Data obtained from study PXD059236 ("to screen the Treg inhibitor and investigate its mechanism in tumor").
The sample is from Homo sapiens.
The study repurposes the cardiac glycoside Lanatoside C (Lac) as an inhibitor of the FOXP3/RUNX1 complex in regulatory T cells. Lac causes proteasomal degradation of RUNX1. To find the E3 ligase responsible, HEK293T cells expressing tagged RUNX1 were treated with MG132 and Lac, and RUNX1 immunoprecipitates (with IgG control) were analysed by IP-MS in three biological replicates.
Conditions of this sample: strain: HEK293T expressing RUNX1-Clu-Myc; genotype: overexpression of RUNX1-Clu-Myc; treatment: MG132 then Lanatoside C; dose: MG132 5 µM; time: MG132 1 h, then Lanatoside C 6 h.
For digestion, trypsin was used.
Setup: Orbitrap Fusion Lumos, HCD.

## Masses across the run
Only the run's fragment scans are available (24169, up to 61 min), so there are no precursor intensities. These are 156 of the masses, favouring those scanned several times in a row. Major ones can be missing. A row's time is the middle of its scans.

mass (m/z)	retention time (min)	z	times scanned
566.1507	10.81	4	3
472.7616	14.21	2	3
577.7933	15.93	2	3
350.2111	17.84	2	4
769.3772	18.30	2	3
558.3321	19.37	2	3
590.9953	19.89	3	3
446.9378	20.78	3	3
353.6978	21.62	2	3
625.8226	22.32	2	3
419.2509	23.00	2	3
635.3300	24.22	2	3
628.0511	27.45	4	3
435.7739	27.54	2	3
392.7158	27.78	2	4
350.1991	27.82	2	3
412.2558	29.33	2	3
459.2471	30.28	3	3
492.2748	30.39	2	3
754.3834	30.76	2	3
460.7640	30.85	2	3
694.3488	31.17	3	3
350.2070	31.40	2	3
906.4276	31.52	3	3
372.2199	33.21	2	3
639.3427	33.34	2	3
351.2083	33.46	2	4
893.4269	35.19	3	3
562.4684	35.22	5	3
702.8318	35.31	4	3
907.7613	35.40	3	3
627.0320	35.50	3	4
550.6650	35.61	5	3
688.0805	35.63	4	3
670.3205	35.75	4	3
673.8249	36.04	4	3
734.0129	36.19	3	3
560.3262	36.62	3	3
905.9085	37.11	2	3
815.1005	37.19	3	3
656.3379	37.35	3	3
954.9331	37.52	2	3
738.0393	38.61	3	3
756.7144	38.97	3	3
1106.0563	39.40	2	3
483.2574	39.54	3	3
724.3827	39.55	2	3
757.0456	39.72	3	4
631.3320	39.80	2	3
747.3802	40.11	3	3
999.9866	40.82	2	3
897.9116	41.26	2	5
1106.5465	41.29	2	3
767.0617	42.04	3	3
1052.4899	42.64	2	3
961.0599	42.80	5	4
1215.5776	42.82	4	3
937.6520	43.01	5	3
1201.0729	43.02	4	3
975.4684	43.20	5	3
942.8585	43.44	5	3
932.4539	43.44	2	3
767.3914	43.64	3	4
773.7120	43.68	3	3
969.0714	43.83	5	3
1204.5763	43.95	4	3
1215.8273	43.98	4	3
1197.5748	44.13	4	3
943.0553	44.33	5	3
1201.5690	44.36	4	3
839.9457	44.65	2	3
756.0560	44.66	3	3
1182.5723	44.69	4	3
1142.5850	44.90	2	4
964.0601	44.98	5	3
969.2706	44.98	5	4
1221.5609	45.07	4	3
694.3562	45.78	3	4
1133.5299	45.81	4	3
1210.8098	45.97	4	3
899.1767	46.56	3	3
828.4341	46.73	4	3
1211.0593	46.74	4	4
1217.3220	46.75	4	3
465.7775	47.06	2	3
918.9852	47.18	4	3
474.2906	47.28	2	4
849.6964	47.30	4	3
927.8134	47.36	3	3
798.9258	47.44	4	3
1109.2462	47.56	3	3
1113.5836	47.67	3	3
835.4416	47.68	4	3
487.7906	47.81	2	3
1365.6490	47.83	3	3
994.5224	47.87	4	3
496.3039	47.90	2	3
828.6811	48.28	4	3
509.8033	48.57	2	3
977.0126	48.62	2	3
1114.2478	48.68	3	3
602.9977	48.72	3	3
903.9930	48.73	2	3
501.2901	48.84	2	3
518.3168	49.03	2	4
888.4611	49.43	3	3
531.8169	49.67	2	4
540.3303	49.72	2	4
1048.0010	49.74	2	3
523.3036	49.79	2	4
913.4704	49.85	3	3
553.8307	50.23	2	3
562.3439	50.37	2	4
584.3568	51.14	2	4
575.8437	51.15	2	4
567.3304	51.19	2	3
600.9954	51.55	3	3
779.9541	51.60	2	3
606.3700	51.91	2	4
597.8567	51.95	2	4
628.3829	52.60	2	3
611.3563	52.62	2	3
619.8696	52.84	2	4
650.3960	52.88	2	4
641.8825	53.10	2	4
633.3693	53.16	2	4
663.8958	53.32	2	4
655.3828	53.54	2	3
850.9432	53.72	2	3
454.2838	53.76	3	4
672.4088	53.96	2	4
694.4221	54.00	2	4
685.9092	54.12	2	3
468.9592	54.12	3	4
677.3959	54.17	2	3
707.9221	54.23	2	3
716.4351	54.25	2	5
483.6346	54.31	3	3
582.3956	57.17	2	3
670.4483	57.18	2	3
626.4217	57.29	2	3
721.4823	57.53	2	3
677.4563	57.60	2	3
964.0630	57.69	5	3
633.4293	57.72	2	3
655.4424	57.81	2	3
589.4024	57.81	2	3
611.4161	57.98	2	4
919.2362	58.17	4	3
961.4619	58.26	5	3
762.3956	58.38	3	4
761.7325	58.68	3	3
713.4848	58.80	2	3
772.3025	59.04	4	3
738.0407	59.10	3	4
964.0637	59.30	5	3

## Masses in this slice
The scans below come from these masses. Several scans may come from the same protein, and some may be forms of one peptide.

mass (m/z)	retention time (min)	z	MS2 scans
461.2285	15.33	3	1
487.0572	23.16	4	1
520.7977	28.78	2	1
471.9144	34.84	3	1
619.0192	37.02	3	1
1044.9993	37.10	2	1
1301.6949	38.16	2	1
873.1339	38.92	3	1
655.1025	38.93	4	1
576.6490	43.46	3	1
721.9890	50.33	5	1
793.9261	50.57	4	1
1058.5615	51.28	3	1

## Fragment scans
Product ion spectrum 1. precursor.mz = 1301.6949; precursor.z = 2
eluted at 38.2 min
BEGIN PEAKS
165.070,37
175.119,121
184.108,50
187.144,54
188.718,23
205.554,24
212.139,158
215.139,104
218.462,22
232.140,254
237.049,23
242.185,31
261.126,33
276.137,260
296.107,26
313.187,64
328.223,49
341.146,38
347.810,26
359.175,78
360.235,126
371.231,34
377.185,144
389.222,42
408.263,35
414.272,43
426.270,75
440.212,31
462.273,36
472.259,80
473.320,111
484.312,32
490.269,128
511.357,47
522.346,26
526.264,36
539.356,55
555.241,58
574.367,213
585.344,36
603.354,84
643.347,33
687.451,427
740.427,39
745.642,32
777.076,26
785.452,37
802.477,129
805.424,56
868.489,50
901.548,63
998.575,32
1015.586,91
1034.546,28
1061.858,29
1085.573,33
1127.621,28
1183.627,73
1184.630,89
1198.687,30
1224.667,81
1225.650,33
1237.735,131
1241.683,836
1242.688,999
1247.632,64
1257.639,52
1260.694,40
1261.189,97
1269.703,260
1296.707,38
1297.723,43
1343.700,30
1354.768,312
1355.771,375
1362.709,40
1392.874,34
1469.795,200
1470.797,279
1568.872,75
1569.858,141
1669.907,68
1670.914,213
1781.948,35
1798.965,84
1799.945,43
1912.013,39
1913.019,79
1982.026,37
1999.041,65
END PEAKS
Peaks accounted for: 175.119: y_1 | 232.140: y_2 | 360.235: y_3 | 473.320: y_4 | 574.367: y_5 | 687.451: y_6 | 802.477: y_7 | 901.548: y_8 | 1015.586: y_9 | 1241.683: y_11 | 1354.768: y_12 | 1469.795: y_13 | 1568.872: y_14 | 1669.907: y_15 | 1912.013: y_17 | 1999.041: y_18 | 276.137: b_2 | 377.185: b_3 | 490.269: b_4 | 603.354: b_5 | 1247.632: b_11 | 785.452: y_7-NH3 | 1224.667: y_11-NH3 | 1982.026: y_18-NH3 | 212.139: b_2-CH4SO | 313.187: b_3-CH4SO | 359.175: b_3-H2O | 426.270: b_4-CH4SO | 472.259: b_4-H2O | 539.356: b_5-CH4SO | 585.344: b_5-H2O | 740.427: b_7-CH4SO | 868.489: b_8-CH4SO | 1183.627: b_11-CH4SO | 1296.707: b_12-CH4SO | 462.273: a_4 | 187.144: TI-CO internal | 215.139: TI internal | 242.185: LK internal | 328.223: TIL internal | 341.146: PEN internal | 440.212: PENV internal | 555.241: PENVD internal | 1184.630: b_11-CH4SO isotope | 1242.688: y_11 isotope | 1355.771: y_12 isotope | 1470.797: y_13 isotope | 1670.914: y_15 isotope | 1913.019: y_17 isotope
Peptide call: M[Oxidation]KTILSNQTVDIPENVDITLKGR via the M+1 peak (near certain)
Source protein: Large ribosomal subunit protein uL6 (RPL9, P32969)

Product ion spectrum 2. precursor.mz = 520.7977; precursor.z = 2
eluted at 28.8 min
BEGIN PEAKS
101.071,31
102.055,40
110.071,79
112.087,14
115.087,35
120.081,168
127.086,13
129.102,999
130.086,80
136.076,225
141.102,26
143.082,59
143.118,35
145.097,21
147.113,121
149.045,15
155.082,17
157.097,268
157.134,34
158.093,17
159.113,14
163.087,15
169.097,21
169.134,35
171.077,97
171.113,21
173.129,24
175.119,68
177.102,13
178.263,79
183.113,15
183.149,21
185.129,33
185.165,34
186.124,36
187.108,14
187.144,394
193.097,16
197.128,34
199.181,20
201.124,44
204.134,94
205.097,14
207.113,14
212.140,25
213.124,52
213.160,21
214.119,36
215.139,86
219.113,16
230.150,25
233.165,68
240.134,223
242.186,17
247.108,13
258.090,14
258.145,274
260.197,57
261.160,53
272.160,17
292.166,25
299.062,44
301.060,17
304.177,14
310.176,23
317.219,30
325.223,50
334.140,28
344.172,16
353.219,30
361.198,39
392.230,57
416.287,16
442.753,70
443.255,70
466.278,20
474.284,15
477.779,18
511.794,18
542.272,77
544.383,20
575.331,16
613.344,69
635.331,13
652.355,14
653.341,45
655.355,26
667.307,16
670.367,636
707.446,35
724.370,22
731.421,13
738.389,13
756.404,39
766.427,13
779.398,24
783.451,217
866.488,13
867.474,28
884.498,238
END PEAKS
Peaks accounted for: 147.113: y_1 | 310.176: y_2 | 466.278: y_3 | 613.344: y_4 | 670.367: y_5 | 783.451: y_6 | 392.230: y_6 2+ | 884.498: y_7 | 442.753: y_7 2+ | 157.097: b_2 | 258.145: b_3 | 731.421: b_7 | 130.086: y_1-NH3 | 292.166: y_2-H2O | 653.341: y_5-NH3 | 766.427: y_6-NH3 | 866.488: y_7-H2O | 867.474: y_7-NH3 | 240.134: b_3-H2O | 353.219: b_4-H2O | 129.102: a_2 | 230.150: a_3 | 511.794: parent-H2O 2+ | 143.118: LG-CO internal | 171.113: LG internal | 173.129: VT-CO internal | 177.102: GF-CO internal | 183.113: VT-H2O internal | 187.144: TL-CO internal | 197.128: TL-H2O internal | 201.124: VT internal | 205.097: GF internal | 215.139: TL internal | 272.160: TLG internal | 304.177: FR internal | 361.198: GFR internal | 474.284: LGFR internal | 112.087: immonium R-NH3 | 120.081: immonium F | 136.076: immonium Y | 443.255: y_7 2+ isotope
Peptide call: GVTLGFRYK (near certain)
Source protein: Large ribosomal subunit protein uL6 (RPL9, P32969)

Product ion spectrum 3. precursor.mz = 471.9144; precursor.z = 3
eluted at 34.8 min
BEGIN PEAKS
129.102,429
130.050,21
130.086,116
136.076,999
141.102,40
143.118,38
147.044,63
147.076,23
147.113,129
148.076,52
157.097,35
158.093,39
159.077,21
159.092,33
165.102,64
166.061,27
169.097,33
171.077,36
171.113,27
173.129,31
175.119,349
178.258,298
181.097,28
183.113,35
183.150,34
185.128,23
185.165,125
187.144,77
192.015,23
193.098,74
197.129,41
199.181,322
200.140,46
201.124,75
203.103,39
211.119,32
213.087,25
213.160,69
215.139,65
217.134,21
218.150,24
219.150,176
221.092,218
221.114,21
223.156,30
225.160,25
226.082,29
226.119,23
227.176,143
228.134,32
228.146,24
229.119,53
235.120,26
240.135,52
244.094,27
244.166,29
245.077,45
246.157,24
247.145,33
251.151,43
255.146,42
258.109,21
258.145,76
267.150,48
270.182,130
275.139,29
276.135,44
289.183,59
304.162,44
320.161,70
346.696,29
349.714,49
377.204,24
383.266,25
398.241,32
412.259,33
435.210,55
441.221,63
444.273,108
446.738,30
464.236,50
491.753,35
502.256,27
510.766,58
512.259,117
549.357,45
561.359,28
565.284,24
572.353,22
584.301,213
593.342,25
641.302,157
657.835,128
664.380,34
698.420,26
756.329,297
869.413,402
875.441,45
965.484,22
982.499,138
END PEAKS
Peaks accounted for: 175.119: y_1 | 289.183: y_4 2+ | 346.696: y_5 2+ | 446.738: y_7 2+ | 510.766: y_8 2+ | 584.301: y_9 2+ | 657.835: y_10 2+ | 247.145: b_2 | 158.093: y_1-NH3 | 875.441: y_7-NH3 | 502.256: y_8-NH3 2+ | 219.150: a_2
Peptide call: VFFQAEDRFVR (very likely)
Source protein: Activator of basal transcription 1 (ABT1, Q9ULW3)
Likely also present: YGVIILDEAHER, 3+, precursor 472.25. Ions: 221.092: b_2 | 304.162: y_2 | 320.161: b_3 | 441.221: y_3 | 512.259: y_4 | 641.302: y_5 | 756.329: y_6 | 869.413: y_7 | 982.499: y_8

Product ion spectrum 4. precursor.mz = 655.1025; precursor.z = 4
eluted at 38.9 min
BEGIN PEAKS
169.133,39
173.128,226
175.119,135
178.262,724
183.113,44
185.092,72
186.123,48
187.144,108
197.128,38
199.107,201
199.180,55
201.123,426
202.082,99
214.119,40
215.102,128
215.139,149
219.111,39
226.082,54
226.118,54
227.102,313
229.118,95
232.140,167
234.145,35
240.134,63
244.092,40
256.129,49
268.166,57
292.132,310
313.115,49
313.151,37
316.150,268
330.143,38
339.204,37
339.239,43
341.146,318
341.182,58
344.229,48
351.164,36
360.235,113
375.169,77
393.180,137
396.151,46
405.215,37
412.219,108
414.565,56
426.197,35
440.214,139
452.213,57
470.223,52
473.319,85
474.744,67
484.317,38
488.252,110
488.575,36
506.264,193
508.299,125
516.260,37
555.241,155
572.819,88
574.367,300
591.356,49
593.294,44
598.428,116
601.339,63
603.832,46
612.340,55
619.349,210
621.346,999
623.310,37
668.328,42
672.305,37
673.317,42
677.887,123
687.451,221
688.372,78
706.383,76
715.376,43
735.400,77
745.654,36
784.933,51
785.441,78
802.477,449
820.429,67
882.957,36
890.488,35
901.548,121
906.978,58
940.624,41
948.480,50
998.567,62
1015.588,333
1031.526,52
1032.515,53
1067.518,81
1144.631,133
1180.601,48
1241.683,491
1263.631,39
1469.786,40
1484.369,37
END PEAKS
Peaks accounted for: 175.119: y_1 | 232.140: y_2 | 360.235: y_3 | 473.319: y_4 | 574.367: y_5 | 687.451: y_6 | 344.229: y_6 2+ | 802.477: y_7 | 268.166: y_7 3+ | 901.548: y_8 | 1015.588: y_9 | 508.299: y_9 2+ | 339.204: y_9 3+ | 1144.631: y_10 | 572.819: y_10 2+ | 1241.683: y_11 | 621.346: y_11 2+ | 414.565: y_11 3+ | 677.887: y_12 2+ | 1469.786: y_13 | 735.400: y_13 2+ | 784.933: y_14 2+ | 292.132: b_2 | 393.180: b_3 | 506.264: b_4 | 619.349: b_5 | 706.383: b_6 | 820.429: b_7 | 948.480: b_8 | 474.744: b_8 2+ | 1263.631: b_11 | 998.567: y_9-NH3 | 612.340: y_11-H2O 2+ | 890.488: y_16-H2O 2+ | 375.169: b_3-H2O | 488.252: b_4-H2O | 601.339: b_5-H2O | 688.372: b_6-H2O | 1031.526: b_9-H2O | 516.260: b_9-H2O 2+ | 623.310: b_11-H2O 2+ | 591.356: a_5 | 173.128: LS-CO internal | 183.113: LS-H2O internal | 186.123: KG internal | 187.144: TI-CO internal | 197.128: TI-H2O internal | 199.107: PE-CO internal | 201.123: LS internal | 202.082: SN internal | 214.119: NV internal | 215.102: VD internal | 215.139: TI internal | 226.082: EN-H2O internal | 227.102: PE internal | 229.118: DI internal | 244.092: EN internal | 316.150: TVD internal | 330.143: SNQ internal | 341.146: PEN internal | 440.214: PENV internal | 555.241: PENVD internal | 668.328: PENVDI internal | 785.441: y_14 2+ isotope
Peptide call: M[Dioxidation]KTILSNQTVDIPENVDITLKGR (very likely)
Source protein: Large ribosomal subunit protein uL6 (RPL9, P32969)

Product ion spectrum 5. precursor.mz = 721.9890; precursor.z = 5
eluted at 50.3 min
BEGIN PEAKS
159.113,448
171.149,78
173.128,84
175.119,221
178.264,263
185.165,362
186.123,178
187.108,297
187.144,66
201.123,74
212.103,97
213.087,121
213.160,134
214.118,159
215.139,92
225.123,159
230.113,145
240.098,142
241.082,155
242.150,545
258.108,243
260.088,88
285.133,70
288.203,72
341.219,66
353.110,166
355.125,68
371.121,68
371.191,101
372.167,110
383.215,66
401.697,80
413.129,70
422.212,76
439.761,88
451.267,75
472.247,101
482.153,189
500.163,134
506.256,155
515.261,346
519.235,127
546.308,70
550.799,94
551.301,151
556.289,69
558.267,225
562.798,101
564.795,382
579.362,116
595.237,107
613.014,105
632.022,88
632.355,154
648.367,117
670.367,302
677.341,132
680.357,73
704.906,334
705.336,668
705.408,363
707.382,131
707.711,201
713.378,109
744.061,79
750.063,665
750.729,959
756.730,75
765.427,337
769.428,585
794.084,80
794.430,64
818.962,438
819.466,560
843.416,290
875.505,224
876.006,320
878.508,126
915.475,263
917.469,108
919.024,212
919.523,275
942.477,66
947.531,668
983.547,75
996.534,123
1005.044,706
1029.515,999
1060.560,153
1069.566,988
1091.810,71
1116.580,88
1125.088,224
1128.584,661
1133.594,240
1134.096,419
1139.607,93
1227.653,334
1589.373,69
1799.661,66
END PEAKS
Peaks accounted for: 175.119: y_1 | 288.203: y_2 | 451.267: y_3 | 579.362: y_4 | 765.427: y_6 | 383.215: y_6 2+ | 878.508: y_7 | 439.761: y_7 2+ | 648.367: y_10 2+ | 704.906: y_11 2+ | 769.428: y_12 2+ | 818.962: y_13 2+ | 546.308: y_13 3+ | 875.505: y_14 2+ | 919.024: y_15 2+ | 613.014: y_15 3+ | 947.531: y_16 2+ | 632.022: y_16 3+ | 1005.044: y_17 2+ | 670.367: y_17 3+ | 1069.566: y_18 2+ | 713.378: y_18 3+ | 1133.594: y_19 2+ | 187.108: b_2 | 558.267: b_5 | 705.336: b_6 | 401.697: b_7 2+ | 915.475: b_8 | 1029.515: b_9 | 515.261: b_9 2+ | 1128.584: b_10 | 564.795: b_10 2+ | 1227.653: b_11 | 996.534: y_17-NH3 2+ | 1060.560: y_18-H2O 2+ | 1125.088: y_19-NH3 2+ | 506.256: b_9-H2O 2+ | 159.113: a_2 | 677.341: a_6 | 173.128: SL-CO internal | 185.165: VI-CO internal | 186.123: NV-CO internal | 201.123: SL internal | 213.160: VI internal | 214.118: NV internal | 230.113: QE-CO internal | 240.098: QE-H2O internal | 242.150: IQ internal | 258.108: QE internal | 260.088: N[Deamidated]GS internal | 285.133: HF internal | 341.219: VIQ internal | 371.191: IQE internal | 372.167: YAH internal | 519.235: YAHF internal | 632.355: y_16 3+ isotope | 705.408: y_11 2+ isotope | 819.466: y_13 2+ isotope | 876.006: y_14 2+ isotope | 919.523: y_15 2+ isotope | 1134.096: y_19 2+ isotope
Peptide call: SVYAHFPINVVIQEN[Deamidated]GSLVEIRNFLGEKYIR (very likely)
Source protein: Large ribosomal subunit protein uL6 (RPL9, P32969)

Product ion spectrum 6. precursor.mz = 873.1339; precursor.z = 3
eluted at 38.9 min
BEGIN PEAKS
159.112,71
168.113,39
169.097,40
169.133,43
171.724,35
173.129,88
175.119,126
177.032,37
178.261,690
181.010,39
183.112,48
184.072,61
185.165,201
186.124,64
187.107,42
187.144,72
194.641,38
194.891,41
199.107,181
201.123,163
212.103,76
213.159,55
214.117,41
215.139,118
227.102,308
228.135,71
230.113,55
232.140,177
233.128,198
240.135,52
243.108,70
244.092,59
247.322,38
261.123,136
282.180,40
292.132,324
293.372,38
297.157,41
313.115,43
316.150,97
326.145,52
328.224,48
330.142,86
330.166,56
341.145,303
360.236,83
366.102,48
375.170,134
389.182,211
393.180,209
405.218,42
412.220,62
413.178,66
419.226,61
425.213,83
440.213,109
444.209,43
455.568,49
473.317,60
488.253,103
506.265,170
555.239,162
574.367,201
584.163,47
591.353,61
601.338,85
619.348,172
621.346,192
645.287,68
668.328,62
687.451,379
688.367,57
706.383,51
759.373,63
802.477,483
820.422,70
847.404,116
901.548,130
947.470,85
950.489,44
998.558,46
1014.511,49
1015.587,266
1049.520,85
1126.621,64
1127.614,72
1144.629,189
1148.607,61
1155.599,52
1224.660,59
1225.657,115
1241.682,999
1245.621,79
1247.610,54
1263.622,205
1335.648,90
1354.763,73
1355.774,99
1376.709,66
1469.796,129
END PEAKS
Same neutral mass as scan 4, at another charge and at about the same time. The peaks in common include scan 4's y_6, y_7, y_8, y_9, y_10, y_11, y_11 2+ and y_13.
Peaks accounted for: 175.119: y_1 | 232.140: y_2 | 360.236: y_3 | 473.317: y_4 | 574.367: y_5 | 687.451: y_6 | 802.477: y_7 | 901.548: y_8 | 1015.587: y_9 | 1144.629: y_10 | 1241.682: y_11 | 621.346: y_11 2+ | 1354.763: y_12 | 1469.796: y_13 | 292.132: b_2 | 393.180: b_3 | 506.265: b_4 | 619.348: b_5 | 706.383: b_6 | 820.422: b_7 | 1049.520: b_9 | 1148.607: b_10 | 1263.622: b_11 | 1376.709: b_12 | 998.558: y_9-NH3 | 1126.621: y_10-H2O | 1127.614: y_10-NH3 | 1224.660: y_11-NH3 | 375.170: b_3-H2O | 488.253: b_4-H2O | 601.338: b_5-H2O | 688.367: b_6-H2O | 1245.621: b_11-H2O | 591.353: a_5 | 173.129: LS-CO internal | 183.112: LS-H2O internal | 186.124: KG internal | 187.144: TI-CO internal | 199.107: PE-CO internal | 201.123: LS internal | 212.103: QT-H2O internal | 214.117: NV internal | 215.139: TI internal | 227.102: PE internal | 230.113: QT internal | 243.108: NQ internal | 244.092: EN internal | 316.150: TVD internal | 328.224: TIL internal | 330.142: SNQ internal | 330.166: DIT internal | 341.145: PEN internal | 440.213: PENV internal | 444.209: QTVD internal | 555.239: PENVD internal | 668.328: PENVDI internal | 1355.774: y_12 isotope
Peptide call: M[Dioxidation]KTILSNQTVDIPENVDITLKGR (very likely)
Source protein: Large ribosomal subunit protein uL6 (RPL9, P32969)

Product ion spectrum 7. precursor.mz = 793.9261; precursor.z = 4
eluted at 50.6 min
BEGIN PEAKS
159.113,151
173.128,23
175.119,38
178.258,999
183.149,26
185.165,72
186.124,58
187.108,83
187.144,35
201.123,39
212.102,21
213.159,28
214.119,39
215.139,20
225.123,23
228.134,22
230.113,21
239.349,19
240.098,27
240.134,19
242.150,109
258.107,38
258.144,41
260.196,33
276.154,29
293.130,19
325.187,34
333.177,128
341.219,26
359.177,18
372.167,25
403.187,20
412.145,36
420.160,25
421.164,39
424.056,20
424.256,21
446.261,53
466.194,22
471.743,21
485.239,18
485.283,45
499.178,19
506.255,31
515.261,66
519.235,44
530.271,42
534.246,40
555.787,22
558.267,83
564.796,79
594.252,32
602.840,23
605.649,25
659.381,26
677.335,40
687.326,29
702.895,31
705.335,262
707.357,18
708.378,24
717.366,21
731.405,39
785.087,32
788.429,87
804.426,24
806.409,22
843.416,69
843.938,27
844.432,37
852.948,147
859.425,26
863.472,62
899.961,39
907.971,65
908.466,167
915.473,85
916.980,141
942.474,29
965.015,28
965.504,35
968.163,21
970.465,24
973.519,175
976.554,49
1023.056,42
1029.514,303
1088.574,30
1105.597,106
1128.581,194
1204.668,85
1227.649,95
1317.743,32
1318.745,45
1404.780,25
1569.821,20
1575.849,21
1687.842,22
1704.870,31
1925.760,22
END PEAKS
Against scan 5, the neutral mass is about 433.23 Da lighter. Shared peaks include scan 5's b_5, b_6, b_8, b_9, b_9 2+, b_10, b_10 2+ and b_11. Shifted by that mass, divided by the ion's charge: that scan's y_17 2+ to 788.429 (y_14 2+ here), y_18 2+ to 852.948 (y_15 2+ here), y_19 2+ to 916.980 (y_16 2+ here).
Peaks accounted for: 276.154: y_2 | 333.177: y_3 | 446.261: y_4 | 863.472: y_7 | 976.554: y_8 | 1105.597: y_9 | 1204.668: y_10 | 602.840: y_10 2+ | 1317.743: y_11 | 659.381: y_11 2+ | 1404.780: y_12 | 702.895: y_12 2+ | 731.405: y_13 2+ | 1575.849: y_14 | 788.429: y_14 2+ | 852.948: y_15 2+ | 916.980: y_16 2+ | 973.519: y_17 2+ | 1023.056: y_18 2+ | 187.108: b_2 | 558.267: b_5 | 705.335: b_6 | 915.473: b_8 | 1029.514: b_9 | 515.261: b_9 2+ | 1128.581: b_10 | 564.796: b_10 2+ | 1227.649: b_11 | 258.144: y_2-H2O | 1088.574: y_9-NH3 | 843.938: y_15-H2O 2+ | 844.432: y_15-NH3 2+ | 907.971: y_16-H2O 2+ | 908.466: y_16-NH3 2+ | 965.015: y_17-NH3 2+ | 687.326: b_6-H2O | 506.255: b_9-H2O 2+ | 555.787: b_10-H2O 2+ | 159.113: a_2 | 530.271: a_5 | 677.335: a_6 | 173.128: SL-CO internal | 185.165: VI-CO internal | 186.124: NV-CO internal | 201.123: SL internal | 213.159: VI internal | 214.119: NV internal | 228.134: IN internal | 230.113: QE-CO internal | 240.098: QE-H2O internal | 242.150: IQ internal | 258.107: QE internal | 325.187: PIN internal | 341.219: VIQ internal | 372.167: YAH internal | 424.256: PINV internal | 485.239: IQEN internal | 519.235: YAHF internal | 1318.745: y_11 isotope
Peptide call: SVYAHFPINVVIQENGSLVEIRNFLGEK (near certain)
Source protein: Large ribosomal subunit protein uL6 (RPL9, P32969)

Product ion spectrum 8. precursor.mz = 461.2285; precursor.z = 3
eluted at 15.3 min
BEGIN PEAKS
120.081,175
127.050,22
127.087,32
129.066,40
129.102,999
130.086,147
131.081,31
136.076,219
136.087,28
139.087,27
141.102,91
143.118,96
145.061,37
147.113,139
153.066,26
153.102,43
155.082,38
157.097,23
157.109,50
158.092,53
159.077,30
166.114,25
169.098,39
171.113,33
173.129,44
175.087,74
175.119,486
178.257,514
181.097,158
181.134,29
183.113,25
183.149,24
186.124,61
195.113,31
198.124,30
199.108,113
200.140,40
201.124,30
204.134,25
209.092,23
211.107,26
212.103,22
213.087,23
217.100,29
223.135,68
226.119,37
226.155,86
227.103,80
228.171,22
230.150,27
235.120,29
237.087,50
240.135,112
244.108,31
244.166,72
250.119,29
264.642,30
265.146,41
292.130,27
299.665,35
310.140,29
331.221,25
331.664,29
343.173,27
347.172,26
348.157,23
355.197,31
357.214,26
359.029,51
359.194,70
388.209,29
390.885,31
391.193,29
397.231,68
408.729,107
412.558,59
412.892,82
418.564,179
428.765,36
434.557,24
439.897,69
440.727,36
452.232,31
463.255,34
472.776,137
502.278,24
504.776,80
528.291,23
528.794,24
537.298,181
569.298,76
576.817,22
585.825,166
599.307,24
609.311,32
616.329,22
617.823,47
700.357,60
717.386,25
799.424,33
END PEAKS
Peaks accounted for: 175.119: y_1 | 331.221: y_2 | 166.114: y_2 2+ | 391.193: y_5 2+ | 440.727: y_6 2+ | 504.776: y_7 2+ | 569.298: y_8 2+ | 617.823: y_9 2+ | 157.109: y_1-H2O | 158.092: y_1-NH3 | 609.311: y_9-NH3 2+ | 181.097: b_2-CH4SO | 310.140: b_3-CH4SO | 217.100: a_2 | 439.897: parent-CH4SO 3+
Peptide call: M[Oxidation]PEKVTW[Dioxidation]MRR (long shot); or M[Oxidation]PEKVTWM[Dioxidation]RR (long shot)
The fragments leave the site open.
Source protein: Large ribosomal subunit protein eL19 (RPL19, P84098), if the peptide is right

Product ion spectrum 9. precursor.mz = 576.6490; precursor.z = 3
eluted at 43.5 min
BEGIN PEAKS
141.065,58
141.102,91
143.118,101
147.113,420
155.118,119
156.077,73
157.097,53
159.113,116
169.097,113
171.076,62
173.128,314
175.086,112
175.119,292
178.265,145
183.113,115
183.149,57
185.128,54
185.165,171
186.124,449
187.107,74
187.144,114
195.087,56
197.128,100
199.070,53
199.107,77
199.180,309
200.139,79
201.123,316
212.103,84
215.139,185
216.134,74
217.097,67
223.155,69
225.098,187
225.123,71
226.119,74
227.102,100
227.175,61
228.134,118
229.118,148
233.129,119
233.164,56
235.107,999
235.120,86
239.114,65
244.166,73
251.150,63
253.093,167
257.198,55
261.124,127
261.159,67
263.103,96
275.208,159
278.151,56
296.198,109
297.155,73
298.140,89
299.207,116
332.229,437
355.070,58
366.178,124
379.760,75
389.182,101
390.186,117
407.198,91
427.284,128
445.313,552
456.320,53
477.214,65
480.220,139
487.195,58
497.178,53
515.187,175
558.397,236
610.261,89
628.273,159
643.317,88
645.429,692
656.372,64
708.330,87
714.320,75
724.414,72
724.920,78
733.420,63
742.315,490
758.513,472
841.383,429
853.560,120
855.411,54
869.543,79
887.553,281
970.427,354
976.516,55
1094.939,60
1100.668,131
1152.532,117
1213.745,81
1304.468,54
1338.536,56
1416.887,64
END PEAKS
Peaks accounted for: 147.113: y_1 | 275.208: y_2 | 332.229: y_3 | 445.313: y_4 | 558.397: y_5 | 645.429: y_6 | 758.513: y_7 | 379.760: y_7 2+ | 887.553: y_8 | 1100.668: y_10 | 1213.745: y_11 | 733.420: y_13 2+ | 263.103: b_2 | 515.187: b_4 | 628.273: b_5 | 742.315: b_6 | 841.383: b_7 | 970.427: b_8 | 257.198: y_2-H2O | 869.543: y_8-H2O | 724.414: y_13-H2O 2+ | 497.178: b_4-H2O | 610.261: b_5-H2O | 1152.532: b_10-H2O | 235.107: a_2 | 487.195: a_4 | 714.320: a_6 | 173.128: LS-CO internal | 183.113: LS-H2O internal | 186.124: GK internal | 199.180: LL-CO internal | 200.139: IN-CO internal | 201.123: LS internal | 223.155: HI-CO internal | 225.098: N[Deamidated]H-CO internal | 227.175: LL internal | 228.134: IN internal | 229.118: VE internal | 251.150: HI internal | 253.093: N[Deamidated]H internal | 299.207: LGK internal | 366.178: N[Deamidated]HI internal | 480.220: N[Deamidated]HIN internal | 724.920: y_13-H2O 2+ isotope
Peptide call: DFN[Deamidated]HINVELSLLGKK (near certain)
Source protein: Large ribosomal subunit protein uL6 (RPL9, P32969)

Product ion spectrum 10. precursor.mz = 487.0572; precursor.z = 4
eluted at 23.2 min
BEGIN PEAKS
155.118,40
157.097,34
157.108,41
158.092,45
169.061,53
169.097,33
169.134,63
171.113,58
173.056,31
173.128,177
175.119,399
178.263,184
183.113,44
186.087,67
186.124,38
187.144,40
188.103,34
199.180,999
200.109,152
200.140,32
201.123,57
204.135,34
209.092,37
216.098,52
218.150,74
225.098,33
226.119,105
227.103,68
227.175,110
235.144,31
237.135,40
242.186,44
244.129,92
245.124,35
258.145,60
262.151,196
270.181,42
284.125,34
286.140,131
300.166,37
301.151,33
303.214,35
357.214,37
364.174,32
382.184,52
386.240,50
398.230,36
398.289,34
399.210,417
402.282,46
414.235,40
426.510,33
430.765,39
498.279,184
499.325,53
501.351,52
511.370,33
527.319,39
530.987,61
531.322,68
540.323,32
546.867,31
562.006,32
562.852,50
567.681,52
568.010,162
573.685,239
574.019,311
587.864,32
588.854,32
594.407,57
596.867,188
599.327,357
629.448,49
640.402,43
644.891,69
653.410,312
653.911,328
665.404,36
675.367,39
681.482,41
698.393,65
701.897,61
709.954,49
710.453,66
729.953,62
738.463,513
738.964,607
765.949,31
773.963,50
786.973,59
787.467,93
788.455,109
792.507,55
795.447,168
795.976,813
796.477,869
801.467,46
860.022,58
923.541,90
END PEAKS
Peaks accounted for: 175.119: y_1 | 262.151: y_2 | 399.210: y_3 | 200.109: y_3 2+ | 498.279: y_4 | 599.327: y_5 | 300.166: y_5 2+ | 698.393: y_6 | 795.447: y_7 | 398.230: y_7 2+ | 923.541: y_8 | 540.323: y_9 2+ | 596.867: y_10 2+ | 653.410: y_11 2+ | 709.954: y_12 2+ | 738.463: y_13 2+ | 795.976: y_14 2+ | 530.987: y_14 3+ | 860.022: y_15 2+ | 573.685: y_15 3+ | 227.175: b_2 | 527.319: b_5 | 640.402: b_6 | 157.108: y_1-H2O | 158.092: y_1-NH3 | 245.124: y_2-NH3 | 382.184: y_3-NH3 | 531.322: y_9-H2O 2+ | 587.864: y_10-H2O 2+ | 644.891: y_11-NH3 2+ | 729.953: y_13-NH3 2+ | 786.973: y_14-H2O 2+ | 787.467: y_14-NH3 2+ | 169.134: b_3-H2O 2+ | 199.180: a_2 | 499.325: a_5 | 171.113: GL internal | 173.056: DG internal | 173.128: VT-CO internal | 183.113: VT-H2O internal | 201.123: VT internal | 225.098: HS internal | 237.135: VH internal | 242.186: IK internal | 244.129: KD internal | 286.140: DGL internal | 301.151: KDG internal | 357.214: IKD internal | 398.289: IRK internal | 414.235: IKDG internal | 511.370: IIRK internal | 574.019: y_15 3+ isotope | 653.911: y_11 2+ isotope | 710.453: y_12 2+ isotope | 738.964: y_13 2+ isotope | 796.477: y_14 2+ isotope
Peptide call: LIKDGLIIRKPVTVHSR (near certain)
Source protein: Large ribosomal subunit protein eL19 (RPL19, P84098)

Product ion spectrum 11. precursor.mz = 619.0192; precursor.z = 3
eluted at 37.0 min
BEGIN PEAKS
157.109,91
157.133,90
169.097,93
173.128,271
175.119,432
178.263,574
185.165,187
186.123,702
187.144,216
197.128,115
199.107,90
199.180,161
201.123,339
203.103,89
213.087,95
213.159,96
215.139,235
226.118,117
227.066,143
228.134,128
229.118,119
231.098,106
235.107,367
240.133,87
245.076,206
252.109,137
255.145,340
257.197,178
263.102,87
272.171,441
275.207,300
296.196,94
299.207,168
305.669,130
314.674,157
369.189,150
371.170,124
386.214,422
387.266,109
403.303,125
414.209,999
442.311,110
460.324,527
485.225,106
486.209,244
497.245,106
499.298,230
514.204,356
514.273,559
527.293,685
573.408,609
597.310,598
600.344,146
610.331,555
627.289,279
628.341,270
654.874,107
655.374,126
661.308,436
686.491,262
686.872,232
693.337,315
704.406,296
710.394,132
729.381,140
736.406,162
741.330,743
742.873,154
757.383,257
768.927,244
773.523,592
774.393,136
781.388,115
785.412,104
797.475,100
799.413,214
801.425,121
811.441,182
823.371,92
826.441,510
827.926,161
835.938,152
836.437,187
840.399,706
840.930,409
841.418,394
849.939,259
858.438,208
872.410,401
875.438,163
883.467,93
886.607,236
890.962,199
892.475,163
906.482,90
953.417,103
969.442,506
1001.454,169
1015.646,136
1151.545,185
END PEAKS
Peaks accounted for: 275.207: y_2 | 403.303: y_3 | 460.324: y_4 | 573.408: y_5 | 686.491: y_6 | 773.523: y_7 | 387.266: y_7 2+ | 886.607: y_8 | 1015.646: y_9 | 263.102: b_2 | 514.204: b_4 | 627.289: b_5 | 741.330: b_6 | 371.170: b_6 2+ | 840.399: b_7 | 969.442: b_8 | 485.225: b_8 2+ | 257.197: y_2-H2O | 442.311: y_4-H2O | 823.371: b_7-NH3 | 1151.545: b_10-H2O | 235.107: a_2 | 486.209: a_4 | 299.207: LGK internal
Peptide call: DFNHINVELSLLGKKK (near certain)
Source protein: Large ribosomal subunit protein uL6 (RPL9, P32969)
Likely also present: RAGELTEDEVERVITIM[Oxidation]QNPR, 4+, precursor 618.82. Ions: 175.119: y_1 | 272.171: y_2 | 386.214: y_3 | 414.209: b_4 | 514.273: y_4 | 527.293: b_5 | 628.341: b_6 | 661.308: y_5 | 757.383: b_7 | 774.393: y_6 | 872.410: b_8 | 875.438: y_7 | 1001.454: b_9

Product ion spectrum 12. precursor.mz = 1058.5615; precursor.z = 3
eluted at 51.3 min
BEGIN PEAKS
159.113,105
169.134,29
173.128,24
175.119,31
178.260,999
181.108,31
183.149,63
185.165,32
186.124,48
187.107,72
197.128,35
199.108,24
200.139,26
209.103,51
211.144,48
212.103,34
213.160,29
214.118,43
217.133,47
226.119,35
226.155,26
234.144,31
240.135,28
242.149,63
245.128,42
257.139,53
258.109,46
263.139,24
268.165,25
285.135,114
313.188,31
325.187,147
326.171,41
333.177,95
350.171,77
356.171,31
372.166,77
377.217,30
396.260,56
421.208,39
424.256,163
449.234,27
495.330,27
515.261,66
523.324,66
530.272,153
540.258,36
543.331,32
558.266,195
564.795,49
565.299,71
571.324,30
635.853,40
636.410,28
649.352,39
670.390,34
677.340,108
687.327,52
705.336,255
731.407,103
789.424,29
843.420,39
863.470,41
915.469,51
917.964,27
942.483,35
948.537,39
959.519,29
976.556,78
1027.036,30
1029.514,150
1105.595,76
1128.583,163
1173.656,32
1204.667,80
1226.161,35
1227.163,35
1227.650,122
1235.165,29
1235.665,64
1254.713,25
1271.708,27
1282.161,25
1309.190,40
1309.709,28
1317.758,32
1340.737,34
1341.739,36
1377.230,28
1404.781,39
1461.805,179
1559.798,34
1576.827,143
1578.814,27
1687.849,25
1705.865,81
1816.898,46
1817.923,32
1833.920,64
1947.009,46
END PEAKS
Against scan 7, the neutral mass is about 0.99 Da heavier. Shared peaks include that scan's y_3, y_7, y_8, y_9, y_10, y_11, y_12 and y_13 2+. Shifted by that mass: that scan's y_14 to 1576.827.
Peaks accounted for: 333.177: y_3 | 863.470: y_7 | 976.556: y_8 | 1105.595: y_9 | 1204.667: y_10 | 1317.758: y_11 | 1404.781: y_12 | 1461.805: y_13 | 731.407: y_13 2+ | 1576.827: y_14 | 1705.865: y_15 | 1833.920: y_16 | 1947.009: y_17 | 1235.165: y_22 2+ | 1377.230: y_24 2+ | 187.107: b_2 | 350.171: b_3 | 421.208: b_4 | 558.266: b_5 | 705.336: b_6 | 915.469: b_8 | 1029.514: b_9 | 515.261: b_9 2+ | 1128.583: b_10 | 564.795: b_10 2+ | 1227.650: b_11 | 1340.737: b_12 | 959.519: y_8-NH3 | 1559.798: y_14-NH3 | 1687.849: y_15-H2O | 1816.898: y_16-NH3 | 1226.161: y_22-H2O 2+ | 540.258: b_5-H2O | 687.327: b_6-H2O | 449.234: b_8-H2O 2+ | 1282.161: b_23-H2O 2+ | 159.113: a_2 | 530.272: a_5 | 677.340: a_6 | 181.108: AH-CO internal | 183.149: PI-CO internal | 185.165: VI-CO internal | 186.124: NV-CO internal | 209.103: AH internal | 211.144: PI internal | 213.160: VI internal | 214.118: NV internal | 217.133: FP-CO internal | 242.149: IQ internal | 245.128: FP internal | 257.139: HF-CO internal | 258.109: QE internal | 263.139: VY internal | 285.135: HF internal | 313.188: NVV internal | 325.187: PIN internal | 356.171: AHF internal | 372.166: YAH internal | 424.256: PINV internal | 523.324: PINVV internal | 636.410: PINVVI internal | 1235.665: y_22 2+ isotope | 1341.739: b_12 isotope
Peptide call: SVYAHFPINVVIQEN[Deamidated]GSLVEIRNFLGEK (near certain)
Source protein: Large ribosomal subunit protein uL6 (RPL9, P32969)

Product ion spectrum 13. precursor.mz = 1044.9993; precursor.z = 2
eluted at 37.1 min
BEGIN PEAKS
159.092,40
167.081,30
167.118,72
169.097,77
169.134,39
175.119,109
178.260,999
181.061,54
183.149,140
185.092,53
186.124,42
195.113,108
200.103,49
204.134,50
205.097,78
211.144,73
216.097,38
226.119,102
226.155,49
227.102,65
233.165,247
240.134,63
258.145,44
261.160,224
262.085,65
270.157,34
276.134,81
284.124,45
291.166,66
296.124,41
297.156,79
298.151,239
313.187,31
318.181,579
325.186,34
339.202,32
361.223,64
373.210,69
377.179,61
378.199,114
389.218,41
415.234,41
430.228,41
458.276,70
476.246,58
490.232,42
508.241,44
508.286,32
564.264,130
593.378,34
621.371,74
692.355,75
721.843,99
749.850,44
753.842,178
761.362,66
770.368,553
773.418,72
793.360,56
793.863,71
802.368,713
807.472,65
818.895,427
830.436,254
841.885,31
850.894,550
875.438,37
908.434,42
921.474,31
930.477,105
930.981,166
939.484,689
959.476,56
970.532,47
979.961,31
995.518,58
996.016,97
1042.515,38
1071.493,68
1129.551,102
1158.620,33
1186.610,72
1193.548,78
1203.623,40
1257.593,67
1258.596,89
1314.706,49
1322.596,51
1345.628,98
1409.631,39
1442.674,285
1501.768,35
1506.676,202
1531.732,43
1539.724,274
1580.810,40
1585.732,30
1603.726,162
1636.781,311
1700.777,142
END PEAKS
Peaks accounted for: 377.179: y_3 | 476.246: y_4 | 773.418: y_7 | 830.436: y_8 | 959.476: y_9 | 1193.548: y_11 | 1322.596: y_12 | 1409.631: y_13 | 1506.676: y_14 | 753.842: y_14 2+ | 1603.726: y_15 | 802.368: y_15 2+ | 1700.777: y_16 | 850.894: y_16 2+ | 261.160: b_2 | 318.181: b_3 | 389.218: b_4 | 1042.515: y_10-CH4SO | 1129.551: y_11-CH4SO | 1258.596: y_12-CH4SO | 1345.628: y_13-CH4SO | 1442.674: y_14-CH4SO | 721.843: y_14-CH4SO 2+ | 1539.724: y_15-CH4SO | 1585.732: y_15-H2O | 770.368: y_15-CH4SO 2+ | 793.360: y_15-H2O 2+ | 1636.781: y_16-CH4SO | 818.895: y_16-CH4SO 2+ | 841.885: y_16-H2O 2+ | 233.165: a_2 | 361.223: a_4 | 226.119: GAP internal | 276.134: FGA internal | 284.124: EGP internal | 508.241: PPPSE internal | 793.863: y_15-H2O 2+ isotope
Peptide call: IFGAPPPSESM[Oxidation]EGPSLVRDS (near certain)
Source protein: Activator of basal transcription 1 (ABT1, Q9ULW3)

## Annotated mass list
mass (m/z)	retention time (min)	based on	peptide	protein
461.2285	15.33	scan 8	M[Oxidation]PEKVTW[Dioxidation]MRR (only a guess)	RPL19, if the peptide is right
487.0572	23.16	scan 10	LIKDGLIIRKPVTVHSR	RPL19
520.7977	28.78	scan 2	GVTLGFRYK	RPL9
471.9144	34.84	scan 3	VFFQAEDRFVR	ABT1
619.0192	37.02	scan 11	DFNHINVELSLLGKKK	RPL9
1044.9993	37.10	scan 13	IFGAPPPSESM[Oxidation]EGPSLVRDS	ABT1
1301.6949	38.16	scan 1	M[Oxidation]KTILSNQTVDIPENVDITLKGR via the M+1 peak	RPL9
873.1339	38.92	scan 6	M[Dioxidation]KTILSNQTVDIPENVDITLKGR	RPL9
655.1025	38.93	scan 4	M[Dioxidation]KTILSNQTVDIPENVDITLKGR	RPL9
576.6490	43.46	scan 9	DFN[Deamidated]HINVELSLLGKK	RPL9
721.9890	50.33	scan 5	SVYAHFPINVVIQEN[Deamidated]GSLVEIRNFLGEKYIR	RPL9
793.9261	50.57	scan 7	SVYAHFPINVVIQENGSLVEIRNFLGEK	RPL9
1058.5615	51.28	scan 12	SVYAHFPINVVIQEN[Deamidated]GSLVEIRNFLGEK	RPL9

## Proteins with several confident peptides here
- Scans 1, 2, 4, 5, 6, 7, 9, 11 and 12: 6 peptides of Large ribosomal subunit protein uL6 (RPL9, P32969). These scans cover residues 1-23, 37-52, 83-91 and 94-124 of its 192 residues.
- Scans 3 and 13: 2 peptides of Activator of basal transcription 1 (ABT1, Q9ULW3). These scans cover residues 75-85 and 253-272 of its 272 residues.